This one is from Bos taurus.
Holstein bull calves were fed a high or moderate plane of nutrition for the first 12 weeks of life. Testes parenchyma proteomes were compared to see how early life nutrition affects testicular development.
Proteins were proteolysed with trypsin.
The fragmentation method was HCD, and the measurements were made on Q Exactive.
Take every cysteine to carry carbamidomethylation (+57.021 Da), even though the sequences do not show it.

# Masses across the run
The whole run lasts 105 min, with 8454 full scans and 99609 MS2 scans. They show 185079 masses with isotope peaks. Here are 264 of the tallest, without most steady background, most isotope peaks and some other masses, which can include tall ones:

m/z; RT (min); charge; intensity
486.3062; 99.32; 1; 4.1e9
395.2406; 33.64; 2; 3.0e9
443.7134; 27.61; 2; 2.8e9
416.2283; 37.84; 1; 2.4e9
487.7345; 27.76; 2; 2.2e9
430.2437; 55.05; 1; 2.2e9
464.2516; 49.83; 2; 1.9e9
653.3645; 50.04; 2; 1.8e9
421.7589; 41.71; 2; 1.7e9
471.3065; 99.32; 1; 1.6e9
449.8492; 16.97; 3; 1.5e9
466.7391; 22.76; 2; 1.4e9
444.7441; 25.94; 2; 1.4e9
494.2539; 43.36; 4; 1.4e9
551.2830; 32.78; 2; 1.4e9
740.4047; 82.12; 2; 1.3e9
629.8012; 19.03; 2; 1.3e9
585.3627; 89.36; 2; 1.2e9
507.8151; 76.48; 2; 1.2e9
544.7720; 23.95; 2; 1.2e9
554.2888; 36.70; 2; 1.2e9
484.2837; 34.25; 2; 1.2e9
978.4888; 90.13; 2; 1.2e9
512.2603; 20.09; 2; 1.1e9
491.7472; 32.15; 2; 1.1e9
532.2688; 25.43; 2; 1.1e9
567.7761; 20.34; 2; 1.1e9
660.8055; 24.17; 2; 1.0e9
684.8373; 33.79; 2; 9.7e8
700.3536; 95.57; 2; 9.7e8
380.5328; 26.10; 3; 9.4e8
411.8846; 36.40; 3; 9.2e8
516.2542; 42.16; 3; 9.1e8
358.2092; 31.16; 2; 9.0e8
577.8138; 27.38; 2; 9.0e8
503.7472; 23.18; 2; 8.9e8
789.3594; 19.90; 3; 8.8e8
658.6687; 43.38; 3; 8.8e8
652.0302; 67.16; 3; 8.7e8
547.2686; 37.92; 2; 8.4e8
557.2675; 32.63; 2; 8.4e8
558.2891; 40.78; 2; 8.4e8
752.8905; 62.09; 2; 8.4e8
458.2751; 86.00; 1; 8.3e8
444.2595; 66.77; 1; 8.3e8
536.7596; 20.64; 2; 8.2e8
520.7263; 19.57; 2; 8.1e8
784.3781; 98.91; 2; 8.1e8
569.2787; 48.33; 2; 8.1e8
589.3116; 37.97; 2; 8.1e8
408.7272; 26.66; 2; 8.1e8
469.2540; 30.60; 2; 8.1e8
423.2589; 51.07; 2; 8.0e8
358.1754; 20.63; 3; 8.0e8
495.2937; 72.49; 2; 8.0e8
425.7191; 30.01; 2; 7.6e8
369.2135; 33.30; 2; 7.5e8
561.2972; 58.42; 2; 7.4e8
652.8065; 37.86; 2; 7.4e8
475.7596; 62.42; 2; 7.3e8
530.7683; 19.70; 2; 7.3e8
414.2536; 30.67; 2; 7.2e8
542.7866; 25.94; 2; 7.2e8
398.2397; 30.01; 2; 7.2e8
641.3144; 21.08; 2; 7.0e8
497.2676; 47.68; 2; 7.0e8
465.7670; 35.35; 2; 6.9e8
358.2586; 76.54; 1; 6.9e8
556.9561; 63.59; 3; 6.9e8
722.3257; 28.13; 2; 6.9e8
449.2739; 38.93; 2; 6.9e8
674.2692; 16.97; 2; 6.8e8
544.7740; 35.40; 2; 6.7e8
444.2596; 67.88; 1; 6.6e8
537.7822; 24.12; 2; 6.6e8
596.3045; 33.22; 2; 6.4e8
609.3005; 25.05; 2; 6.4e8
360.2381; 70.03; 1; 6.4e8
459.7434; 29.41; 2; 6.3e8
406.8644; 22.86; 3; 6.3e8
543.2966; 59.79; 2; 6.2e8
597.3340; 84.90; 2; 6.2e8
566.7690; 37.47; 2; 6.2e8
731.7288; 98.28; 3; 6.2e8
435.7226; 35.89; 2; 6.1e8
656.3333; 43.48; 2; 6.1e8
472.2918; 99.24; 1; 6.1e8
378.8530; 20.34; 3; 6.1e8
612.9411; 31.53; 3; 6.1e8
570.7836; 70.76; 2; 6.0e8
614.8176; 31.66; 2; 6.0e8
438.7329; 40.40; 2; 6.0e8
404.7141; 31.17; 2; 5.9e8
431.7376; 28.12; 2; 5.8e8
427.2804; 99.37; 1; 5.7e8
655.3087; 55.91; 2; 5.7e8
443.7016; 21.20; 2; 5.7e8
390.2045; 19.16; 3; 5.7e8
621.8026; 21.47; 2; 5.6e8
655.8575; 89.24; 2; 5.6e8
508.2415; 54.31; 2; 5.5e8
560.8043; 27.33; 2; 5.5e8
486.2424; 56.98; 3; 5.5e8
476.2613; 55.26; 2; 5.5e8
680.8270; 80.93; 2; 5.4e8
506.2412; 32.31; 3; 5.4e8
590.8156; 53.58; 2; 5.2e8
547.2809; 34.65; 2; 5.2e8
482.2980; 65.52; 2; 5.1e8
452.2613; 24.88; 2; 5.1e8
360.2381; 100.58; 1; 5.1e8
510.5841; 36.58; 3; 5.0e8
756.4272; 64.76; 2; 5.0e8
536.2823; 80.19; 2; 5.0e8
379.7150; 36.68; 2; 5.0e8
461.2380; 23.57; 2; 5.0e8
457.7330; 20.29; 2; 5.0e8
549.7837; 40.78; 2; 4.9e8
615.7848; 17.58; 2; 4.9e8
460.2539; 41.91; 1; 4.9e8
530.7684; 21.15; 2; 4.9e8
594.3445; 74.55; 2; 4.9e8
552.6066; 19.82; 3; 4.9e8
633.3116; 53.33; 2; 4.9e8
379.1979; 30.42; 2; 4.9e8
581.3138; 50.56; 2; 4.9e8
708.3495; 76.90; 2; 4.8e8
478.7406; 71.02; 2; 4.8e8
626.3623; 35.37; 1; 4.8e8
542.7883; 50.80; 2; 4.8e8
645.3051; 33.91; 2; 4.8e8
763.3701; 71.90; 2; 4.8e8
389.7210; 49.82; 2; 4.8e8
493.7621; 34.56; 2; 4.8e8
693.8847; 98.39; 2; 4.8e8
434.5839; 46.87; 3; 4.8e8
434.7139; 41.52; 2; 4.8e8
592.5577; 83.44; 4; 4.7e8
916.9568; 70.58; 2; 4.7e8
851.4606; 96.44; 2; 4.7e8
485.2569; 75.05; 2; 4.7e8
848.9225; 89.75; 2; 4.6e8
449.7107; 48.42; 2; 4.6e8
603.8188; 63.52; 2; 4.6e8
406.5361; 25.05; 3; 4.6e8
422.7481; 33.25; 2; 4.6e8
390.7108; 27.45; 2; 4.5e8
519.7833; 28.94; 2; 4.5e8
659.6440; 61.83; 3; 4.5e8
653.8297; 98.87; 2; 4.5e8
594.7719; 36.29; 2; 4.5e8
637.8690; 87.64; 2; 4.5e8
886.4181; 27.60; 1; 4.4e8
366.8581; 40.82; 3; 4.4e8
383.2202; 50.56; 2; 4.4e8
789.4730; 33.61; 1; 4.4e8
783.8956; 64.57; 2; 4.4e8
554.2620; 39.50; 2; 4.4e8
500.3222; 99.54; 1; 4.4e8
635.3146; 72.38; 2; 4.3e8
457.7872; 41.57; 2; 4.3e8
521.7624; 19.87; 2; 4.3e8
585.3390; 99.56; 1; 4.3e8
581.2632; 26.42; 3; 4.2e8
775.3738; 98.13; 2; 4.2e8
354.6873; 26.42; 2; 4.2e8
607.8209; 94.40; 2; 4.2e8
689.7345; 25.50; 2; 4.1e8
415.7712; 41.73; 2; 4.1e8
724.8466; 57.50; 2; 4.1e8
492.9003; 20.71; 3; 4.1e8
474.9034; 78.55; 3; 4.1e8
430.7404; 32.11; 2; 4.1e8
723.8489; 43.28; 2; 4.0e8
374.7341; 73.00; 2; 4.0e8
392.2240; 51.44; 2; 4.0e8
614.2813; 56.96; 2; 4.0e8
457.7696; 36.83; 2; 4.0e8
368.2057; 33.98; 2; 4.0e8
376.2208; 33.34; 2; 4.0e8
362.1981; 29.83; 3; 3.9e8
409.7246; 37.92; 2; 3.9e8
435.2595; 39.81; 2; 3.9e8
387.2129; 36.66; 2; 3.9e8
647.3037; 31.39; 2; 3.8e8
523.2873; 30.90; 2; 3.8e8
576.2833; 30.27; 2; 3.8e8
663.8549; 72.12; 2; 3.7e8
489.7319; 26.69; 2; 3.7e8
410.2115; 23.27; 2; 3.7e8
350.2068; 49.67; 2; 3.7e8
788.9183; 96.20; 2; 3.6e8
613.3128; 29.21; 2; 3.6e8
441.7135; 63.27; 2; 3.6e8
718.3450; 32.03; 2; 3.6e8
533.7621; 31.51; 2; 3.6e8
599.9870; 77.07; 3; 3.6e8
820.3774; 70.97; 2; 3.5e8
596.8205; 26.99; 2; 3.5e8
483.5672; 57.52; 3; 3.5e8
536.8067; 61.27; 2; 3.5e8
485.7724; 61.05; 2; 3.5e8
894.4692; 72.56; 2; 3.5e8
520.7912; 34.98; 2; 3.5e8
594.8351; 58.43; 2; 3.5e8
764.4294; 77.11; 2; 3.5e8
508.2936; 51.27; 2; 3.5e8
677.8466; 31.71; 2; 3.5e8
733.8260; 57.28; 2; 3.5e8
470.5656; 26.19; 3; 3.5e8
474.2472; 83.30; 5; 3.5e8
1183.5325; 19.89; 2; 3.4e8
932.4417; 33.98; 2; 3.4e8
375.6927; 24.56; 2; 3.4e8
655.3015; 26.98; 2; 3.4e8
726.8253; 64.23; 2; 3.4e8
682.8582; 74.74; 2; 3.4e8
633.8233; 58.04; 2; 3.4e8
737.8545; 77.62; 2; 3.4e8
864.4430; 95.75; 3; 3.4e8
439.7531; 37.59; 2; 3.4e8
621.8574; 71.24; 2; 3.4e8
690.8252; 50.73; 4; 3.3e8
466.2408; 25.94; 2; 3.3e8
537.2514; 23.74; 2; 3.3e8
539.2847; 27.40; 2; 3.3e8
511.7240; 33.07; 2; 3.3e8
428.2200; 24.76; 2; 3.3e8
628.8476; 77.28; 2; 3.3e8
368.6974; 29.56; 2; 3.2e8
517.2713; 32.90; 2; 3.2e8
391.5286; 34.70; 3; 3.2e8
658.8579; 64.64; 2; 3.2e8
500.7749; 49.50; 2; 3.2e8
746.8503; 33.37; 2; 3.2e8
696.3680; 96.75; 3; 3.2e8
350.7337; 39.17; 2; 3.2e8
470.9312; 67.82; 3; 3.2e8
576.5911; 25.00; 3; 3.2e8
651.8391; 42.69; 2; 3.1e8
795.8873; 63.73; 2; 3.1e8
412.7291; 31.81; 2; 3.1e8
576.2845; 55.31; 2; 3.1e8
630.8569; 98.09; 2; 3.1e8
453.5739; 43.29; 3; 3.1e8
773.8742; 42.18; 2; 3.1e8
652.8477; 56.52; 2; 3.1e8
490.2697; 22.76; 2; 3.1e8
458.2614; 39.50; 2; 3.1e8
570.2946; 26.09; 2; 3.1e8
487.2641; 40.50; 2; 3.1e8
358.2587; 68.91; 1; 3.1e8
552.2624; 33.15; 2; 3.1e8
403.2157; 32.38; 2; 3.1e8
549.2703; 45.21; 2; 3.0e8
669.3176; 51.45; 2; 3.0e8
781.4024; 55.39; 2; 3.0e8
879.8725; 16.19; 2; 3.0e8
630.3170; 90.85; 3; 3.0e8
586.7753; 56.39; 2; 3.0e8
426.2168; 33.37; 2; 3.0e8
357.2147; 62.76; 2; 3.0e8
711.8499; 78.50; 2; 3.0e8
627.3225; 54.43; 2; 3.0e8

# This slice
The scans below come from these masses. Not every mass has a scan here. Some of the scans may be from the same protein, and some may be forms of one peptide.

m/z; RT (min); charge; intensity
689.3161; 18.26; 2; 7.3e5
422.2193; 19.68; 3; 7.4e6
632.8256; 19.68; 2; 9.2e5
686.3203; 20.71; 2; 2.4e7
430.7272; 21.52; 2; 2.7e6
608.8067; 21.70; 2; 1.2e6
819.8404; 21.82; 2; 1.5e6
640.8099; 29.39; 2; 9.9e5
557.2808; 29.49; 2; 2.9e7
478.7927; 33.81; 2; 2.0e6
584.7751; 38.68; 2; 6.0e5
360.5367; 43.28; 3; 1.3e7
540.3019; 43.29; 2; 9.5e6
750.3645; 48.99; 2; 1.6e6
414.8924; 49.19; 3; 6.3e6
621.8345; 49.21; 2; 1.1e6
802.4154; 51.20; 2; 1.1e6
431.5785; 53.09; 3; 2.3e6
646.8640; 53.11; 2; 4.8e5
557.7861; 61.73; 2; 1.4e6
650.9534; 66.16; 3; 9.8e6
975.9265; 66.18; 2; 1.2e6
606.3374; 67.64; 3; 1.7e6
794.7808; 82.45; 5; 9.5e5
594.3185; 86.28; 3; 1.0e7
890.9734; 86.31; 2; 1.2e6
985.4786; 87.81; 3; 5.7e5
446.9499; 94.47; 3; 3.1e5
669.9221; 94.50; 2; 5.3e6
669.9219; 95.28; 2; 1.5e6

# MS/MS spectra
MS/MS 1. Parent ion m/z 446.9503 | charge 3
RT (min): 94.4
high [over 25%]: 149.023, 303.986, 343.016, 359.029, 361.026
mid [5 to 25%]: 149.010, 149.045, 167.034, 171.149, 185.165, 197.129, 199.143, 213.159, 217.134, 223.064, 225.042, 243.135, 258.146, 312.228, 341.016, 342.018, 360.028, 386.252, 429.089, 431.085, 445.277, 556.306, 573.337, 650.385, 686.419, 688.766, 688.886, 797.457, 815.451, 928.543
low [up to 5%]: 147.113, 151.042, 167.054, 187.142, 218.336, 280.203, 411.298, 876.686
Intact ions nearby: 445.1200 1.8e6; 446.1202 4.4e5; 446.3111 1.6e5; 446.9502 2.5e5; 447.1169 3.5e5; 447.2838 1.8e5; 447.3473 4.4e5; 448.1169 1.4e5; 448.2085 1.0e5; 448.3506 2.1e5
Possible identities:
- VVLVLELQGLQK [firm, 99%]
Protein: Neutral alpha-glucosidase AB (GANAB, F1N6Y1)
Explained peaks: y1 at 147.113 | a2 at 171.149 | b2 at 199.143 | y2-NH3 at 258.146 | b3 at 312.228 | b4 at 411.298 | y4 at 445.277 | y5-NH3 at 556.306 | y5 at 573.337 | y6 at 686.419 | y7-H2O at 797.457 | y7 at 815.451 | y8 at 928.543

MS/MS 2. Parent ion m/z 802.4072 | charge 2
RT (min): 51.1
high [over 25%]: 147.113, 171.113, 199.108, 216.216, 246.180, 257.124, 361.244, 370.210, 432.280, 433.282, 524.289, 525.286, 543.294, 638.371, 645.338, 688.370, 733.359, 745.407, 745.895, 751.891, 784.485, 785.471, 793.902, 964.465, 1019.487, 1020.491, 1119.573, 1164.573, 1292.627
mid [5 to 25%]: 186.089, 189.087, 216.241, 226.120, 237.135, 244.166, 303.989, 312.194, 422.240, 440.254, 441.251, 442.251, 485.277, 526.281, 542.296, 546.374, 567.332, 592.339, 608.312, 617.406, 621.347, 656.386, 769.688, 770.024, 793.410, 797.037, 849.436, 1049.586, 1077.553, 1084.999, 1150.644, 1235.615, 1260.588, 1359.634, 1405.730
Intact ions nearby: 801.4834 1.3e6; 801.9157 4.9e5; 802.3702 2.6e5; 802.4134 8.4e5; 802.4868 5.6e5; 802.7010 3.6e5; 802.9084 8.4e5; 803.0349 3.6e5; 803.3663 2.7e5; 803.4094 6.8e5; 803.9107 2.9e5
Possible identities:
- TPLGASLDEQSGSTLK [good, 90%]
Protein: ITPR interacting domain containing 2 (ITPRID2, A0A3Q1LNI4)
Explained peaks: y1 at 147.113 | a2 at 171.113 | b2 at 199.108 | b3 at 312.194 | y3 at 361.244 | b5-H2O at 422.240 | b5 at 440.254 | y6 at 592.339 | y15^2+ at 751.891 | precursor-H2O^2+ at 793.410 | precursor-NH3^2+ at 793.902 | y8 at 849.436 | y9 at 964.465 | y10 at 1077.553 | y11 at 1164.573 | y12 at 1235.615 | y13 at 1292.627 | y14 at 1405.730

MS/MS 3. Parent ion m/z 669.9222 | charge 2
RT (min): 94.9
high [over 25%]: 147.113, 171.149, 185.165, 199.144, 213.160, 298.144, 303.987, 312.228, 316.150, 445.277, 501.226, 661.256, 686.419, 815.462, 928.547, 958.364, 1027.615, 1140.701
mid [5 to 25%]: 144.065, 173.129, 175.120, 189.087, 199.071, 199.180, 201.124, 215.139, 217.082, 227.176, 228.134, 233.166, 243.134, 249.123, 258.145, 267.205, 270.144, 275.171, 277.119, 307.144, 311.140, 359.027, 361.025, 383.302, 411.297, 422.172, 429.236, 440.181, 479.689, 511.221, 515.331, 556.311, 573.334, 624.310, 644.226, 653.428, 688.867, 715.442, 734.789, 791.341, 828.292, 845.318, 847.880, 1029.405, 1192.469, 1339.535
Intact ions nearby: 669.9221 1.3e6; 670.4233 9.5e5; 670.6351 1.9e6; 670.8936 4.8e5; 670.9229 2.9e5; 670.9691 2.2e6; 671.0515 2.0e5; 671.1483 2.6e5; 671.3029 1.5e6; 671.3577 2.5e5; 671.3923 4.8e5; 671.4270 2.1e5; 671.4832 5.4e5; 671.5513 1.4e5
The same neutral mass as scan 1, in a different charge state. The peaks in common include scan 1's b3, b4, y1, y4, y5, y6, y7 and y8.
Possible identities:
- VVLVLELQGLQK [firm, 99%]
Protein: Neutral alpha-glucosidase AB (GANAB, F1N6Y1)
Explained peaks: y1 at 147.113 | a2 at 171.149 | internal VL-CO at 185.165 | b2 at 199.144 | internal VL at 213.160 | internal LE-CO at 215.139 | internal LE at 243.134 | y2-NH3 at 258.145 | y2 at 275.171 | b3 at 312.228 | a4 at 383.302 | b4 at 411.297 | y4 at 445.277 | y5-NH3 at 556.311 | y5 at 573.334 | b6 at 653.428 | y6 at 686.419 | y7 at 815.462 | y8 at 928.547 | y9 at 1027.615 | y10 at 1140.701

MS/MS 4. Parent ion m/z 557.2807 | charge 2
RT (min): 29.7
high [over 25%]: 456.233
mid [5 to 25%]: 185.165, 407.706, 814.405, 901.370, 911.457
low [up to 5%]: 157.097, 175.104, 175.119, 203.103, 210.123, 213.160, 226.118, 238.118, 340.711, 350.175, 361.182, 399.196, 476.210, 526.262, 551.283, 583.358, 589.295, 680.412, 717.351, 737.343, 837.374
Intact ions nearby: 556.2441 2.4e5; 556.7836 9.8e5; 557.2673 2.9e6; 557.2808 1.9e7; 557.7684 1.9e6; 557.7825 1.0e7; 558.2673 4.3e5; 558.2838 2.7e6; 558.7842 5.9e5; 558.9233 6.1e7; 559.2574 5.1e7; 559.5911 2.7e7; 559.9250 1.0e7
Possible identities:
- ETDSPPPLTR isolated at M+1 [tentative, 40%]
Protein: ITPR interacting domain containing 2 (ITPRID2, A0A3Q1LNI4), if the peptide is right
Explained peaks: y1 at 175.119 | a2 at 203.103 | y6^2+ at 340.711 | y5 at 583.358 | y6 at 680.412

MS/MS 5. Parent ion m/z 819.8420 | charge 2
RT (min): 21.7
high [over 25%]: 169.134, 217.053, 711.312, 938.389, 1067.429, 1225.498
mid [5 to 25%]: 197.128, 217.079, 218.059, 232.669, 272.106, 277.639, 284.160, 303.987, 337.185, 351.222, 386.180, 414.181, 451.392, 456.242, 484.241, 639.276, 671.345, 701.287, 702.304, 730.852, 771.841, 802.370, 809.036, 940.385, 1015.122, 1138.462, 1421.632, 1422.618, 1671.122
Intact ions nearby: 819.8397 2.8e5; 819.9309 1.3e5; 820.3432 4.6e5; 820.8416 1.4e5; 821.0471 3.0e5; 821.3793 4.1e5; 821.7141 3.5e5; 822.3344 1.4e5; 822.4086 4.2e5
Possible identities:
- GCPVSAEPSDSTCGSK [good, 90%]
Protein: Holocytochrome c-type synthase (HCCS, A5PJG7)
Explained peaks: internal PV-CO at 169.134 | internal PV at 197.128 | b2 at 218.059 | internal PVS at 284.160 | b4 at 414.181 | internal PVSAE at 484.241 | y6 at 639.276 | b7 at 701.287 | y14-H2O^2+ at 702.304 | y14^2+ at 711.312 | y9 at 938.389 | y10 at 1067.429 | y11 at 1138.462 | y12 at 1225.498 | y14 at 1421.632

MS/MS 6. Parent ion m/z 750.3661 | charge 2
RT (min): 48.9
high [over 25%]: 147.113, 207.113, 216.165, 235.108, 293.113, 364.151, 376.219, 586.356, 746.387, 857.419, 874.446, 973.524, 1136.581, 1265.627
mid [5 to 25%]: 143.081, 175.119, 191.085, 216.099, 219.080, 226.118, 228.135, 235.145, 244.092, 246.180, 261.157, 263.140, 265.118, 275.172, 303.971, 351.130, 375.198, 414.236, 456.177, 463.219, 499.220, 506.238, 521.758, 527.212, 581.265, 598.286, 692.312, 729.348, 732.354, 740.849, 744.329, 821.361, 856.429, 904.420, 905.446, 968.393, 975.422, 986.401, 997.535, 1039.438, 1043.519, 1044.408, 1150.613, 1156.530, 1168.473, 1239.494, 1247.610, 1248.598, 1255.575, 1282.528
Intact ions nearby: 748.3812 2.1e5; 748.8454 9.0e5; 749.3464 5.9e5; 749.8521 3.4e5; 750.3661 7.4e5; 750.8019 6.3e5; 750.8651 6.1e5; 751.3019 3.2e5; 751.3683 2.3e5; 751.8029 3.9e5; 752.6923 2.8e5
Possible identities:
- AYEYVQCPITGAK [firm, 99%]
Protein: Holocytochrome c-type synthase (HCCS, A5PJG7)
Explained peaks: y1 at 147.113 | a2 at 207.113 | internal VQ at 228.135 | b2 at 235.108 | internal YV-CO at 235.145 | internal YV at 263.140 | internal YE-CO at 265.118 | y3 at 275.172 | internal YE at 293.113 | b3 at 364.151 | y4 at 376.219 | internal YEY at 456.177 | a4 at 499.220 | b4 at 527.212 | y6 at 586.356 | y7 at 746.387 | y8-H2O at 856.429 | y8-NH3 at 857.419 | y8 at 874.446 | y9 at 973.524 | y10 at 1136.581 | y11-H2O at 1247.610 | y11-NH3 at 1248.598 | y11 at 1265.627
Probably mixed in: SMNEAM[Oxidation]EWMNNK (2+, m/z 750.80): b2 at 219.080 | y2 at 261.157 | y3 at 375.198 | y4 at 506.238 | y6 at 821.361 | y7 at 968.393 | y8 at 1039.438 | y9 at 1168.473 | y10 at 1282.528

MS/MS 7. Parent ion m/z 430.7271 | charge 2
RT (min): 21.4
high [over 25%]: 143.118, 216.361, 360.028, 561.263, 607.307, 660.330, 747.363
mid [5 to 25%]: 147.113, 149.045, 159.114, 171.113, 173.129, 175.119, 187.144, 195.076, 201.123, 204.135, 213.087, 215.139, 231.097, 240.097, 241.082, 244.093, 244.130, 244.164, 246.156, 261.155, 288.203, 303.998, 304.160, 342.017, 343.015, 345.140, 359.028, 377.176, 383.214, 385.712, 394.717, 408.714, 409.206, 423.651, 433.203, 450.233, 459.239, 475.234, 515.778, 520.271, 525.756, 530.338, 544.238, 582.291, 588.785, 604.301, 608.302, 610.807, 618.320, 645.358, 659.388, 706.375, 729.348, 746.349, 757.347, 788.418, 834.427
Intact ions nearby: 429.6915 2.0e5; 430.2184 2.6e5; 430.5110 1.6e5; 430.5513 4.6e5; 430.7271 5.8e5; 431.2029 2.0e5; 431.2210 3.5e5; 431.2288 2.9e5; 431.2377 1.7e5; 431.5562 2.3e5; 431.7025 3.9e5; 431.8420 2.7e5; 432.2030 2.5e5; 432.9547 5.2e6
Possible identities:
- ISVQERE [good, 90%]
Protein: Tumor necrosis factor receptor superfamily member 5 (CD40, Q28203)
Explained peaks: a2 at 173.129 | b2 at 201.123 | y2 at 304.160 | y3 at 433.203 | y4-NH3 at 544.238 | y4 at 561.263 | y5 at 660.330 | y6-H2O at 729.348 | y6 at 747.363

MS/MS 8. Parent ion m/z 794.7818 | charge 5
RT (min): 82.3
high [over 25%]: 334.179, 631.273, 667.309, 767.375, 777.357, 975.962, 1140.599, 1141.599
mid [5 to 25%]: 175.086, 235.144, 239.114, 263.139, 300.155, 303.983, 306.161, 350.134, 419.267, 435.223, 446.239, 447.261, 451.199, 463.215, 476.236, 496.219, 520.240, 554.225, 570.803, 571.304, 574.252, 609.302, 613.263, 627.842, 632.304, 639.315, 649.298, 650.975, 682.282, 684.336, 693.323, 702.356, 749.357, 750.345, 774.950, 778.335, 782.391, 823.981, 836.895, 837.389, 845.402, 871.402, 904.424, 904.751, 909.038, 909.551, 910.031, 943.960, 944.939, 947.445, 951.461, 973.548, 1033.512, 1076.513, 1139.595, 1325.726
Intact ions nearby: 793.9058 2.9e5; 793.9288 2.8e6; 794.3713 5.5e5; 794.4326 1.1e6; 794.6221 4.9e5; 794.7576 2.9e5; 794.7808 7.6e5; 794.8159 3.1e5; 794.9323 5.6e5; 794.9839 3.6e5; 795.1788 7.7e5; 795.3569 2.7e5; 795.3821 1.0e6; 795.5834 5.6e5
Possible identities:
- THSDSKPYGPTSVSLDFSLPGM[Oxidation]EHVYGIPEHADNLR [tentative, 60%]
Protein: Neutral alpha-glucosidase AB (GANAB, F1N6Y1), if the peptide is right
Explained peaks: b2 at 239.114 | y8^2+ at 476.236 | y17^3+ at 650.975 | b16^2+ at 836.895 | y7-NH3 at 837.389 | y17-CH4SO^2+ at 943.960 | b18-H2O^2+ at 944.939 | y8 at 951.461 | y17^2+ at 975.962

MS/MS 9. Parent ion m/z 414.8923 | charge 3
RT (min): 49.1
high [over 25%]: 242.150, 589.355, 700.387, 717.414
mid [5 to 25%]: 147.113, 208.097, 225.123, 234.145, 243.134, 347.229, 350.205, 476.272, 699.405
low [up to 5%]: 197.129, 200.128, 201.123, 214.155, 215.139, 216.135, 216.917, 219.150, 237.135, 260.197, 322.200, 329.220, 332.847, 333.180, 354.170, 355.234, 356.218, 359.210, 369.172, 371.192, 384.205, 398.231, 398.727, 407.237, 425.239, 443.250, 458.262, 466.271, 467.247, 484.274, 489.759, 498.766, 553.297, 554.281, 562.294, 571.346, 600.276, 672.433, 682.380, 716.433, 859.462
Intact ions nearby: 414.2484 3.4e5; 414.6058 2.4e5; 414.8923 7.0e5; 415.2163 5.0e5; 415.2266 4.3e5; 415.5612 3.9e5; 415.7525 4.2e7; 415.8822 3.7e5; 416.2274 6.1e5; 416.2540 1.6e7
Possible identities:
- FVHTDVHFLK [good, 90%]
Protein: Integrin alpha-6 (ITGA6, E1BFQ6)
Explained peaks: y1 at 147.113 | a2 at 219.150 | y2 at 260.197 | y5^2+ at 322.200 | y8^3+ at 332.847 | y8^3+ isotope at 333.180 | b3 at 384.205 | y8-H2O^2+ at 489.759 | y8^2+ at 498.766 | b5 at 600.276 | y7 at 859.462

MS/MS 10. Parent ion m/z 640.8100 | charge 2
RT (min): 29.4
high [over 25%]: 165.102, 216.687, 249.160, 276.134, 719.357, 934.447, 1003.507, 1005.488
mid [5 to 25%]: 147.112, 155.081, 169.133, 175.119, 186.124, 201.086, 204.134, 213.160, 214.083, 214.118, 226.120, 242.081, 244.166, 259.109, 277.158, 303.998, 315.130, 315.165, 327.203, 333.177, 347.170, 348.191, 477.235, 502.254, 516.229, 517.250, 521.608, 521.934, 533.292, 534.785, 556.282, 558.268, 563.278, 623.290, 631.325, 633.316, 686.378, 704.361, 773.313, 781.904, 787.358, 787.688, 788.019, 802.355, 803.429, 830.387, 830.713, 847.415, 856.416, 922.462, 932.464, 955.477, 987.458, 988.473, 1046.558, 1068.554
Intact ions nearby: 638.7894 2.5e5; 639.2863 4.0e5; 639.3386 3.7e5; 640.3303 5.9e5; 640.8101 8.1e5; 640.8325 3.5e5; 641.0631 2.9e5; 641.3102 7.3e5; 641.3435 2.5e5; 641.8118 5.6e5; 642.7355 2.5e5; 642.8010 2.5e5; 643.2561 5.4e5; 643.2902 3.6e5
Possible identities:
- FQASQGESLEGK [firm, 99%]
Protein: Pogo transposable element derived with ZNF domain (POGZ, E1BPS7)
Explained peaks: y1 at 147.112 | y2-H2O at 186.124 | y2 at 204.134 | b2-NH3 at 259.109 | b2 at 276.134 | internal QGE at 315.130 | y3-H2O at 315.165 | y3 at 333.177 | b3 at 347.170 | y5 at 533.292 | y11-H2O^2+ at 558.268 | y7 at 719.357 | y8-NH3 at 830.387 | y8 at 847.415 | y9 at 934.447 | y10 at 1005.488
Probably mixed in: YLAEVAAGDDKK (2+, m/z 640.33): b3 at 348.191 | b4 at 477.235 | y6 at 633.316 | y7 at 704.361 | y8 at 803.429 | y9 at 932.464 | y10 at 1003.507

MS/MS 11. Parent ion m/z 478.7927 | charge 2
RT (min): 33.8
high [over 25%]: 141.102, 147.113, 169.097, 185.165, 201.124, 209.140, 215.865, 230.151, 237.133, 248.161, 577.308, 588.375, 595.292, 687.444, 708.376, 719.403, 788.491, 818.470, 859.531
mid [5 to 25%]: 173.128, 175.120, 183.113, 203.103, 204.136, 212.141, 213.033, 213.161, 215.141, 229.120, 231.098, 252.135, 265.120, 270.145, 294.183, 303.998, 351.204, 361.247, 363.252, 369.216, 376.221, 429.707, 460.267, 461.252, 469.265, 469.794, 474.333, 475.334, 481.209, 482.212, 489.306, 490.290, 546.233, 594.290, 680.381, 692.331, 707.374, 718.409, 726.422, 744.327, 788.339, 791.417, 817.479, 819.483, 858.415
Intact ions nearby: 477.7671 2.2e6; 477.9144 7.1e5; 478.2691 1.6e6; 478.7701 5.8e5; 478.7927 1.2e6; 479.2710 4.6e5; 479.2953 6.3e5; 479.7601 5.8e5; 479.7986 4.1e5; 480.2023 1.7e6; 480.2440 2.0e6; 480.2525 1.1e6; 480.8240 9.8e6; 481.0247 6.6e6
Possible identities:
- PATVVLQTK [firm, 99%]
Protein: Neutral alpha-glucosidase AB (GANAB, F1N6Y1)
Explained peaks: a2 at 141.102 | y1 at 147.113 | b2 at 169.097 | y2-H2O at 230.151 | y2 at 248.161 | b3-H2O at 252.135 | b3 at 270.145 | b4-H2O at 351.204 | b4 at 369.216 | y3 at 376.221 | precursor-H2O^2+ at 469.794 | y4 at 489.306 | y5 at 588.375 | y6 at 687.444 | y7 at 788.491 | y8 at 859.531

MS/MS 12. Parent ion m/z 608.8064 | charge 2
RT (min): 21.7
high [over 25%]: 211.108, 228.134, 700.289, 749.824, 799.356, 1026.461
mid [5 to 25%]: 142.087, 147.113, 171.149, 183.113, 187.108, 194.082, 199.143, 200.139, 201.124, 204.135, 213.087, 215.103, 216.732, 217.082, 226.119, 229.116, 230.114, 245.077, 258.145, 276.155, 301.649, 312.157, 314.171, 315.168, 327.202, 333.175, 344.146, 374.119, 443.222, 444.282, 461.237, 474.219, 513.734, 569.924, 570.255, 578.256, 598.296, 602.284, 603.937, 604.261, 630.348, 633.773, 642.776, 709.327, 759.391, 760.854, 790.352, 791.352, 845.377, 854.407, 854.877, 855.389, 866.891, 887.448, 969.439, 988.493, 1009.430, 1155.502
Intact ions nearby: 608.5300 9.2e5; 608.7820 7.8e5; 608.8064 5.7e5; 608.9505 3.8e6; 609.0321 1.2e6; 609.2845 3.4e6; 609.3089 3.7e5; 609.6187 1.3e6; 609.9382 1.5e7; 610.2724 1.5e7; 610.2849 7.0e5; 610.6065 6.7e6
Possible identities:
- VETQEGEPTVK [firm, 99%]
Protein: a variant or close relative of Peptidyl-prolyl cis-trans isomerase E (PPIE, A4FV72)
Explained peaks: y1 at 147.113 | a2 at 201.124 | b2-H2O at 211.108 | b2 at 229.116 | b3-H2O at 312.157 | y4 at 444.282 | y6 at 630.348 | y7 at 759.391 | y8 at 887.448 | y9 at 988.493

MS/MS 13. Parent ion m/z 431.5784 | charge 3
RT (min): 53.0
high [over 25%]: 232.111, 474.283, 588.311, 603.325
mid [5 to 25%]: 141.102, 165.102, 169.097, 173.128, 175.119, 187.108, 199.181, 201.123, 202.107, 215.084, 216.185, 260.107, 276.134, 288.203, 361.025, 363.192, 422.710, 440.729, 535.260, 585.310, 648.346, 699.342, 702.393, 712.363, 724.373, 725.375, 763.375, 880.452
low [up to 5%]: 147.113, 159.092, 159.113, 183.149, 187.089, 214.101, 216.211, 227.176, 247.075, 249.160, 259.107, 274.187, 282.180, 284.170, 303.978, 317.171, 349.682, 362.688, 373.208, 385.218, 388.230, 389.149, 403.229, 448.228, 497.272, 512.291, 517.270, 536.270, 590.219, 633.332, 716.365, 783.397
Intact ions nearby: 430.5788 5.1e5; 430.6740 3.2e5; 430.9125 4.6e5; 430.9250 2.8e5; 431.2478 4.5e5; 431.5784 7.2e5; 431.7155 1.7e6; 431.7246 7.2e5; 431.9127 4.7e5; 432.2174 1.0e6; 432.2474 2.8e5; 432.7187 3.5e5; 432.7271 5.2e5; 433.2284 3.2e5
Possible identities:
- VSLLPAAEEVHK [good, 90%]
Protein: ITPR interacting domain containing 2 (ITPRID2, A0A3Q1LNI4)
Explained peaks: y1 at 147.113 | a2 at 159.113 | b2-H2O at 169.097 | b2 at 187.108 | b3-H2O at 282.180 | y2 at 284.170 | y8^2+ at 440.729 | y9^2+ at 497.272 | y6 at 712.363 | y7 at 783.397 | y8 at 880.452

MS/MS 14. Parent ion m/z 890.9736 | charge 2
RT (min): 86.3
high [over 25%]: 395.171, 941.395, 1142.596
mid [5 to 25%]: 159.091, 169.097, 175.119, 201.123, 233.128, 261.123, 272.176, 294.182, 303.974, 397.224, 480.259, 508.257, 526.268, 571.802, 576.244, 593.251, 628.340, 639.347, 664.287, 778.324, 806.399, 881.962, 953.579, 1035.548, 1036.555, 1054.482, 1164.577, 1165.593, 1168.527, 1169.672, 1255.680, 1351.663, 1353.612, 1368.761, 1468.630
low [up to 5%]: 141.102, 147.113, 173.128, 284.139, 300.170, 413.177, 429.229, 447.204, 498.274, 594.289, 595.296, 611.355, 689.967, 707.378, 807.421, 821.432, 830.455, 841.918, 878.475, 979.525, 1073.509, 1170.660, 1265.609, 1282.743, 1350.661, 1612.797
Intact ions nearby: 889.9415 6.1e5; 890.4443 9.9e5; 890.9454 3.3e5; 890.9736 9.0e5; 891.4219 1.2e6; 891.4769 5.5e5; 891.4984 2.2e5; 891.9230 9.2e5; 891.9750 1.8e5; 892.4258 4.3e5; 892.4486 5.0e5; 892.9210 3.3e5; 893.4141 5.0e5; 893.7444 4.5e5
Possible identities:
- EPWLLPSQYHEIIR [good, 90%]
Protein: Neutral alpha-glucosidase AB (GANAB, F1N6Y1)
Explained peaks: immonium W at 159.091 | y1 at 175.119 | internal WL-CO at 272.176 | internal PW at 284.139 | internal WL at 300.170 | b3-H2O at 395.171 | internal PWL at 397.224 | b3 at 413.177 | a4 at 498.274 | b4-H2O at 508.257 | b4 at 526.268 | y9^2+ at 571.802 | a5 at 611.355 | y10^2+ at 628.340 | b5 at 639.347 | y6 at 830.455 | precursor-H2O^2+ at 881.962 | y9 at 1142.596 | y10 at 1255.680 | y11 at 1368.761

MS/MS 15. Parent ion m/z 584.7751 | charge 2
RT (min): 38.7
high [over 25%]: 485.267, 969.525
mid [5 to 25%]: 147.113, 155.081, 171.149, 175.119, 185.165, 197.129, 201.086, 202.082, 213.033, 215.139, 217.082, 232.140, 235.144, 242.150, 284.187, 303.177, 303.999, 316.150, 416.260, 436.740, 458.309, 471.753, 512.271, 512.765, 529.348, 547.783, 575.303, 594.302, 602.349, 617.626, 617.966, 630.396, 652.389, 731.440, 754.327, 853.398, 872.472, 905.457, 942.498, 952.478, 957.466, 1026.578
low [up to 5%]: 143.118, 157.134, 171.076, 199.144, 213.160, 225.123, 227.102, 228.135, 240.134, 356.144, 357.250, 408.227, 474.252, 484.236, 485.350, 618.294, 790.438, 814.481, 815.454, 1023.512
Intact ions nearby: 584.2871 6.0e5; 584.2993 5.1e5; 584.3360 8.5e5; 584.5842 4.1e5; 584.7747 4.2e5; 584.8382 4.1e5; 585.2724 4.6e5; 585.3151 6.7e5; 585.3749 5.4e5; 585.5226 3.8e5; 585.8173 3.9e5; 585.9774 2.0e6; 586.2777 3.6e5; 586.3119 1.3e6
Possible identities:
- TDVVCGFQSR [good, 90%]
Protein: Tumor necrosis factor receptor superfamily member 5 (CD40, Q28203)
Explained peaks: y1 at 175.119 | b2 at 217.082 | b3 at 316.150 | y5 at 594.302 | y6 at 754.327 | y7 at 853.398 | y8 at 952.478
Probably mixed in: DSSM[Oxidation]TTLLAGR (2+, m/z 584.29): y2 at 232.140 | y3 at 303.177 | y4 at 416.260 | y5 at 529.348 | y6 at 630.396 | y7 at 731.440

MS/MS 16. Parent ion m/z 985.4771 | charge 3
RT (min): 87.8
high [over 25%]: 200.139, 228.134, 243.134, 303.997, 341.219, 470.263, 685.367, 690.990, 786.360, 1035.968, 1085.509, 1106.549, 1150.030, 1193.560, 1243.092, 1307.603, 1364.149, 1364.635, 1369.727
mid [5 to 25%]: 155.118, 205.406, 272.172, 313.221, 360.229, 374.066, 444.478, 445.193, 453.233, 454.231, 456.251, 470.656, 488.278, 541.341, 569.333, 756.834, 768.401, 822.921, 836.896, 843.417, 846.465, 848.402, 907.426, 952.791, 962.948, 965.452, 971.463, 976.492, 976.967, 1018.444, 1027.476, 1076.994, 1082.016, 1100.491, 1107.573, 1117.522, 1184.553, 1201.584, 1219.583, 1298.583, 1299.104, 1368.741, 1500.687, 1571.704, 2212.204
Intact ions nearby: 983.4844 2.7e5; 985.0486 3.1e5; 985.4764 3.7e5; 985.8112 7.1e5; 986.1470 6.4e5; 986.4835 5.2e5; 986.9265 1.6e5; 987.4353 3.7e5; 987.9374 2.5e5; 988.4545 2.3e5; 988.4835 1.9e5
Possible identities:
- NLLEVSEVEQELACQNDHSSALQNVK [firm, 99%]
Protein: Vacuolar protein sorting-associated protein 45 (VPS45, F1MDA6)
Explained peaks: a2 at 200.139 | b2 at 228.134 | internal LE at 243.134 | a3 at 313.221 | b3 at 341.219 | y3 at 360.229 | internal EVSE at 445.193 | b4-NH3 at 453.233 | b4 at 470.263 | y4 at 488.278 | b5 at 569.333 | y14^2+ at 786.360 | y8 at 846.465 | y16^2+ at 907.426 | y17-NH3^2+ at 962.948 | y17^2+ at 971.463 | y18-NH3^2+ at 1027.476 | y18^2+ at 1035.968 | y19-NH3^2+ at 1076.994 | y19^2+ at 1085.509 | y20^2+ at 1150.030 | y21-H2O^2+ at 1184.553 | y21^2+ at 1193.560 | y22^2+ at 1243.092 | y23-H2O^2+ at 1298.583 | y23-NH3^2+ at 1299.104 | y23^2+ at 1307.603 | y24^2+ at 1364.149 | y13 at 1500.687 | y14 at 1571.704

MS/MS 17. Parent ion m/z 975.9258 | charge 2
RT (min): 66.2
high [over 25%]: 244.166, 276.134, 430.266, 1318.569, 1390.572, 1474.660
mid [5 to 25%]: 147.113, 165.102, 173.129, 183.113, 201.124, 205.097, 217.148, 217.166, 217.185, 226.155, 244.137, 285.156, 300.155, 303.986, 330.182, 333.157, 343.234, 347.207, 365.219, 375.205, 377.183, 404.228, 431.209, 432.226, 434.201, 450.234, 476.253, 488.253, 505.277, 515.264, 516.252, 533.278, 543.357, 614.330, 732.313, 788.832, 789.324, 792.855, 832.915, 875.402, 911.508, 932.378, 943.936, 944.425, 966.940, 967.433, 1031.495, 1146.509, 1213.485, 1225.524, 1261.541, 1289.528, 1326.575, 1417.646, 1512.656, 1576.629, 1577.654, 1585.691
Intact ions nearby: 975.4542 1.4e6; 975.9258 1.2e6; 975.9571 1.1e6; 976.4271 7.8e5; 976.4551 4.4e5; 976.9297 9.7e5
Possible identities:
- FGAVWTGDNAAEWDHM[Oxidation]K [firm, 99%]
Protein: Neutral alpha-glucosidase AB (GANAB, F1N6Y1)
Explained peaks: y1 at 147.113 | b2 at 205.097 | b3 at 276.134 | a4 at 347.207 | b4 at 375.205 | y3 at 431.209 | y5 at 732.313 | y13^2+ at 788.832 | y11-CH4SO at 1225.524 | y11 at 1289.528 | y12-CH4SO at 1326.575 | y12 at 1390.572 | y13-CH4SO at 1512.656 | y13 at 1576.629
Probably mixed in: VTFQGVGDDDEDEISVPK (2+, m/z 975.45): b2 at 201.124 | y2 at 244.166 | y3 at 343.234 | y4 at 430.266 | b4 at 476.253 | y9 at 1031.495 | y11 at 1261.541 | y12 at 1318.569 | y14 at 1474.660

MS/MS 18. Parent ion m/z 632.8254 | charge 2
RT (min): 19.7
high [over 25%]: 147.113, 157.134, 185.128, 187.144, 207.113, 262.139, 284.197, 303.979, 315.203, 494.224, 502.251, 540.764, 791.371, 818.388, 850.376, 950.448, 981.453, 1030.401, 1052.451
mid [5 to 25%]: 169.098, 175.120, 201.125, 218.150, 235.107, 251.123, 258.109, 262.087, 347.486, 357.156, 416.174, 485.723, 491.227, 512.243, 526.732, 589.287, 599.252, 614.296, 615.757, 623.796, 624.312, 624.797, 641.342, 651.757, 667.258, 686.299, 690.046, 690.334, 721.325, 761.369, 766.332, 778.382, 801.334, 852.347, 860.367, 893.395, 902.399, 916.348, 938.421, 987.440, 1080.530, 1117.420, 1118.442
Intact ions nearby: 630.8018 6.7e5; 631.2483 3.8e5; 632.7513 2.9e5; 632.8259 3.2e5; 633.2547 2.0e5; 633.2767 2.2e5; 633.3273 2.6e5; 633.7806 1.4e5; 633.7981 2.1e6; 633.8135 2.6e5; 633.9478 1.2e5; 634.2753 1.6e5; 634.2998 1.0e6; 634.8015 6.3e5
Possible identities:
- ALVYGHHGDPAK [firm, 99%]
Protein: Enoyl-[acyl-carrier-protein] reductase, mitochondrial (MECR, Q7YS70)
Explained peaks: y1 at 147.113 | a2 at 157.134 | b2 at 185.128 | y2-NH3 at 201.125 | y2 at 218.150 | b3 at 284.197 | y3 at 315.203 | y9^2+ at 491.227 | y10^2+ at 540.764 | y6 at 624.312 | b6 at 641.342 | y7 at 761.369 | y8 at 818.388 | b9 at 950.448 | y9 at 981.453 | y10 at 1080.530
Probably mixed in: TLNM[Oxidation]TTSPEEK (2+, m/z 633.80): y4 at 502.251 | y5 at 589.287 | y6 at 690.334 | y9 at 1052.451

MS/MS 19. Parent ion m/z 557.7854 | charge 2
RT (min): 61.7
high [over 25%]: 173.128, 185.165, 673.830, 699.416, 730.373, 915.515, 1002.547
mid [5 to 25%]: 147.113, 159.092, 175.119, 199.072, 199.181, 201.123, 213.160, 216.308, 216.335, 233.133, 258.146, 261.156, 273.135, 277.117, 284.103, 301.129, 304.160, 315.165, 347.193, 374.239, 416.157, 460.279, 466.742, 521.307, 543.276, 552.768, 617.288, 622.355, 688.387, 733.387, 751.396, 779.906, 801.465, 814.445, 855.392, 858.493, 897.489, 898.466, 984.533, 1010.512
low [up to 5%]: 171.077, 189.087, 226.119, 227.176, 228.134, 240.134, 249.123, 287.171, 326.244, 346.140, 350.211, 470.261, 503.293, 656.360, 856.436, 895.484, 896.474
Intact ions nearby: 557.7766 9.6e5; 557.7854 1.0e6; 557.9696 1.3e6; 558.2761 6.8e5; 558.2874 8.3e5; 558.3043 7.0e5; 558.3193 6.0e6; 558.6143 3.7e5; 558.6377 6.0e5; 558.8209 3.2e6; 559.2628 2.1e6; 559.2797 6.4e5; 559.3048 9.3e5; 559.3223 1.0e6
Possible identities:
- NWDPVQLSR [firm, 99%]
Protein: Vacuolar protein sorting-associated protein 45 (VPS45, F1MDA6)
Explained peaks: immonium W at 159.092 | y1 at 175.119 | a2 at 273.135 | b2-NH3 at 284.103 | b2 at 301.129 | y6^2+ at 350.211 | b3 at 416.157 | y4 at 503.293 | y6 at 699.416 | y7 at 814.445
Probably mixed in: ISGGLEVLAEK (2+, m/z 558.32): y1 at 147.113 | b2 at 201.123 | b3 at 258.146 | b4 at 315.165 | y3 at 347.193 | y4 at 460.279 | b7 at 656.360 | y6 at 688.387 | y8 at 858.493 | y9 at 915.515 | y10 at 1002.547

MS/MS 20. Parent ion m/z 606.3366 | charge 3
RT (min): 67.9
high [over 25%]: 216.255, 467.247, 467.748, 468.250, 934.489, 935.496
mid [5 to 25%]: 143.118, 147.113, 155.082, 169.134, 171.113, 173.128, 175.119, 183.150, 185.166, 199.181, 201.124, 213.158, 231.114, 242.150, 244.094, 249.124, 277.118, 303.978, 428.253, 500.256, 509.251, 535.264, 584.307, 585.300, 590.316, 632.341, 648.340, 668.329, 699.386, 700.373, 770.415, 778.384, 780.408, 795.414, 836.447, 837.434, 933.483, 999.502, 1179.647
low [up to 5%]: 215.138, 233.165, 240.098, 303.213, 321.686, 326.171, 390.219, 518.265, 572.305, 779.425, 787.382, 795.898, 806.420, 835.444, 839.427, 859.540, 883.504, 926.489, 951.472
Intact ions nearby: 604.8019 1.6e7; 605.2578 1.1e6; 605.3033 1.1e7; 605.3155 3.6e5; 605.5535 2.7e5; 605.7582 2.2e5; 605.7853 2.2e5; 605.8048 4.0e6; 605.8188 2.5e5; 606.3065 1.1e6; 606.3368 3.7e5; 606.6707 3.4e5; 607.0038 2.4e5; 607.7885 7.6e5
Possible identities:
- AVAAPVEPAQLAGPELQR [good, 90%]
Protein: Peptide deformylase (PDF, F1N5S7)
Explained peaks: a2 at 143.118 | b2 at 171.113 | y1 at 175.119 | b3 at 242.150 | y5^2+ at 321.686 | y11^2+ at 590.316 | y6 at 699.386 | y7 at 770.415 | y15-H2O^2+ at 779.425 | y8 at 883.504 | b10 at 934.489 | y11 at 1179.647

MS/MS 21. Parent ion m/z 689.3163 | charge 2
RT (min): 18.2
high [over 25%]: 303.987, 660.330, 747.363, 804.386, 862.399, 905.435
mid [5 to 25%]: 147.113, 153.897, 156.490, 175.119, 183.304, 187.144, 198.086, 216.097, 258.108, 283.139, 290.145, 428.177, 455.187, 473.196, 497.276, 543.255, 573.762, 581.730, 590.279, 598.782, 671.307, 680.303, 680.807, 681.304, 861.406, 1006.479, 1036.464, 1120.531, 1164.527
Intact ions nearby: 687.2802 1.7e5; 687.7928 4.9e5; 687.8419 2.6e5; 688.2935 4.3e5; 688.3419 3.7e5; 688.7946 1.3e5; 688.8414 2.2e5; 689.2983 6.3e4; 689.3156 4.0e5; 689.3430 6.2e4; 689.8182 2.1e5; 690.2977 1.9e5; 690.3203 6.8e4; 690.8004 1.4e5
Possible identities:
- GAENTTGSPSSVDR [firm, 99%]
Protein: ITPR interacting domain containing 2 (ITPRID2, A0A3Q1LNI4)
Explained peaks: y1 at 175.119 | internal NT-H2O at 198.086 | internal NT at 216.097 | b3 at 258.108 | y2 at 290.145 | b5-H2O at 455.187 | b5 at 473.196 | y6 at 660.330 | precursor-H2O^2+ at 680.303 | precursor-NH3^2+ at 680.807 | precursor-NH3^2+ isotope at 681.304 | y7 at 747.363 | y8 at 804.386 | y9 at 905.435 | y10 at 1006.479 | y11 at 1120.531

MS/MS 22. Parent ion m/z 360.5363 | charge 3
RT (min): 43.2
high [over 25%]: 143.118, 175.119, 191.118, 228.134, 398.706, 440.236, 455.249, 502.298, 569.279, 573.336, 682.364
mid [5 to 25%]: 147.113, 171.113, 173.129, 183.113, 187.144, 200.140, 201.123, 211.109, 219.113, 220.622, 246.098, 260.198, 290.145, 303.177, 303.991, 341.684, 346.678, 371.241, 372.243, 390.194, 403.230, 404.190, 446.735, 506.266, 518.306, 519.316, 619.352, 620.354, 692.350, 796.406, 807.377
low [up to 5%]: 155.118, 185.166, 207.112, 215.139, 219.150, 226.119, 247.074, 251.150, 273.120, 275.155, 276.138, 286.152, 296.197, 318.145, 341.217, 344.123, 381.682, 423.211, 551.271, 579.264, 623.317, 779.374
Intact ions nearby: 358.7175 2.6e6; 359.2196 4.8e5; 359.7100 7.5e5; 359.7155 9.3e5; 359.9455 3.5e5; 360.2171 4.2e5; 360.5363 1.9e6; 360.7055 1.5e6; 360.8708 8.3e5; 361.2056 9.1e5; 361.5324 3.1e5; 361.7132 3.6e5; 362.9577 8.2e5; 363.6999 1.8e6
Possible identities:
- GLLNLEHQR [firm, 99%]
Protein: Neutral alpha-glucosidase AB (GANAB, F1N6Y1)
Explained peaks: a2 at 143.118 | b2 at 171.113 | y1 at 175.119 | internal LN-CO at 200.140 | y3^2+ at 220.622 | internal LN at 228.134 | y4-H2O^2+ at 276.138 | y2-NH3 at 286.152 | y2 at 303.177 | internal LLN at 341.217 | y5^2+ at 341.684 | y6-NH3^2+ at 390.194 | y6^2+ at 398.706 | y3-NH3 at 423.211 | y3 at 440.236 | y7-NH3^2+ at 446.735 | y7^2+ at 455.249 | y4-H2O at 551.271 | y4 at 569.279 | y5 at 682.364 | y6-NH3 at 779.374 | y6 at 796.406

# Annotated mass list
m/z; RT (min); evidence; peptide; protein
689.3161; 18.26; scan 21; GAENTTGSPSSVDR; ITPRID2
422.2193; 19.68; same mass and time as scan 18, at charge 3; ALVYGHHGDPAK; MECR
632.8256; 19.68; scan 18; ALVYGHHGDPAK; MECR
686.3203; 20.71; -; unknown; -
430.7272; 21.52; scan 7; ISVQERE; CD40
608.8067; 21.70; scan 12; VETQEGEPTVK; a variant or close relative of PPIE
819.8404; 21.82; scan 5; GCPVSAEPSDSTCGSK; HCCS
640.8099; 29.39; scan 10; FQASQGESLEGK; POGZ
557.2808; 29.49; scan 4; ETDSPPPLTR isolated at M+1 (only a guess); ITPRID2, if the peptide is right
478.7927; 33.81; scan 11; PATVVLQTK; GANAB
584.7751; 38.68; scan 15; TDVVCGFQSR; CD40
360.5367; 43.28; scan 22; GLLNLEHQR; GANAB
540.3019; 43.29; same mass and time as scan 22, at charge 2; GLLNLEHQR; GANAB
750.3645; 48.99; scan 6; AYEYVQCPITGAK; HCCS
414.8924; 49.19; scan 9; FVHTDVHFLK; ITGA6
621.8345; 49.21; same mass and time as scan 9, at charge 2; FVHTDVHFLK; ITGA6
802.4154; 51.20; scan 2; TPLGASLDEQSGSTLK; ITPRID2
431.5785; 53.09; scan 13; VSLLPAAEEVHK; ITPRID2
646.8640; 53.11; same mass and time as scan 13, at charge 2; VSLLPAAEEVHK; ITPRID2
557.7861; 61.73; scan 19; NWDPVQLSR; VPS45
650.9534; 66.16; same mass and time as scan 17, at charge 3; FGAVWTGDNAAEWDHM[Oxidation]K; GANAB
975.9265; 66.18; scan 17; FGAVWTGDNAAEWDHM[Oxidation]K; GANAB
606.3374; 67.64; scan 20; AVAAPVEPAQLAGPELQR; PDF
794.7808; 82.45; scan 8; THSDSKPYGPTSVSLDFSLPGM[Oxidation]EHVYGIPEHADNLR (uncertain); GANAB, if the peptide is right
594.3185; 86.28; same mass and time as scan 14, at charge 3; EPWLLPSQYHEIIR; GANAB
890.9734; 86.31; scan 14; EPWLLPSQYHEIIR; GANAB
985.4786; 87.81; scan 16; NLLEVSEVEQELACQNDHSSALQNVK; VPS45
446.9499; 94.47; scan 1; VVLVLELQGLQK; GANAB
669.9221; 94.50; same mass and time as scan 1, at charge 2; VVLVLELQGLQK; GANAB
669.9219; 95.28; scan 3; VVLVLELQGLQK; GANAB

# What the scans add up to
- Scans 1, 3, 11, 14, 17 and 22: 5 peptides of Neutral alpha-glucosidase AB (GANAB, F1N6Y1). These scans cover residues 85-96, 174-182, 633-649, 707-720 and 922-930 of its 966 residues. Scan 8 may belong here too.
- Scans 2, 13 and 21: 3 peptides of ITPR interacting domain containing 2 (ITPRID2, A0A3Q1LNI4). These scans cover residues 88-103, 676-689 and 1200-1211 of its 1258 residues. Scan 4 may belong here too.
- Scans 5 and 6: 2 peptides of Holocytochrome c-type synthase (HCCS, A5PJG7). These scans cover residues 41-56 and 67-79 of its 275 residues.
- Scans 7 and 15: 2 peptides of Tumor necrosis factor receptor superfamily member 5 (CD40, Q28203). These scans cover residues 182-191 and 274-280 of its 280 residues.
- Scans 16 and 19: 2 peptides of Vacuolar protein sorting-associated protein 45 (VPS45, F1MDA6). These scans cover residues 126-134 and 323-348 of its 547 residues.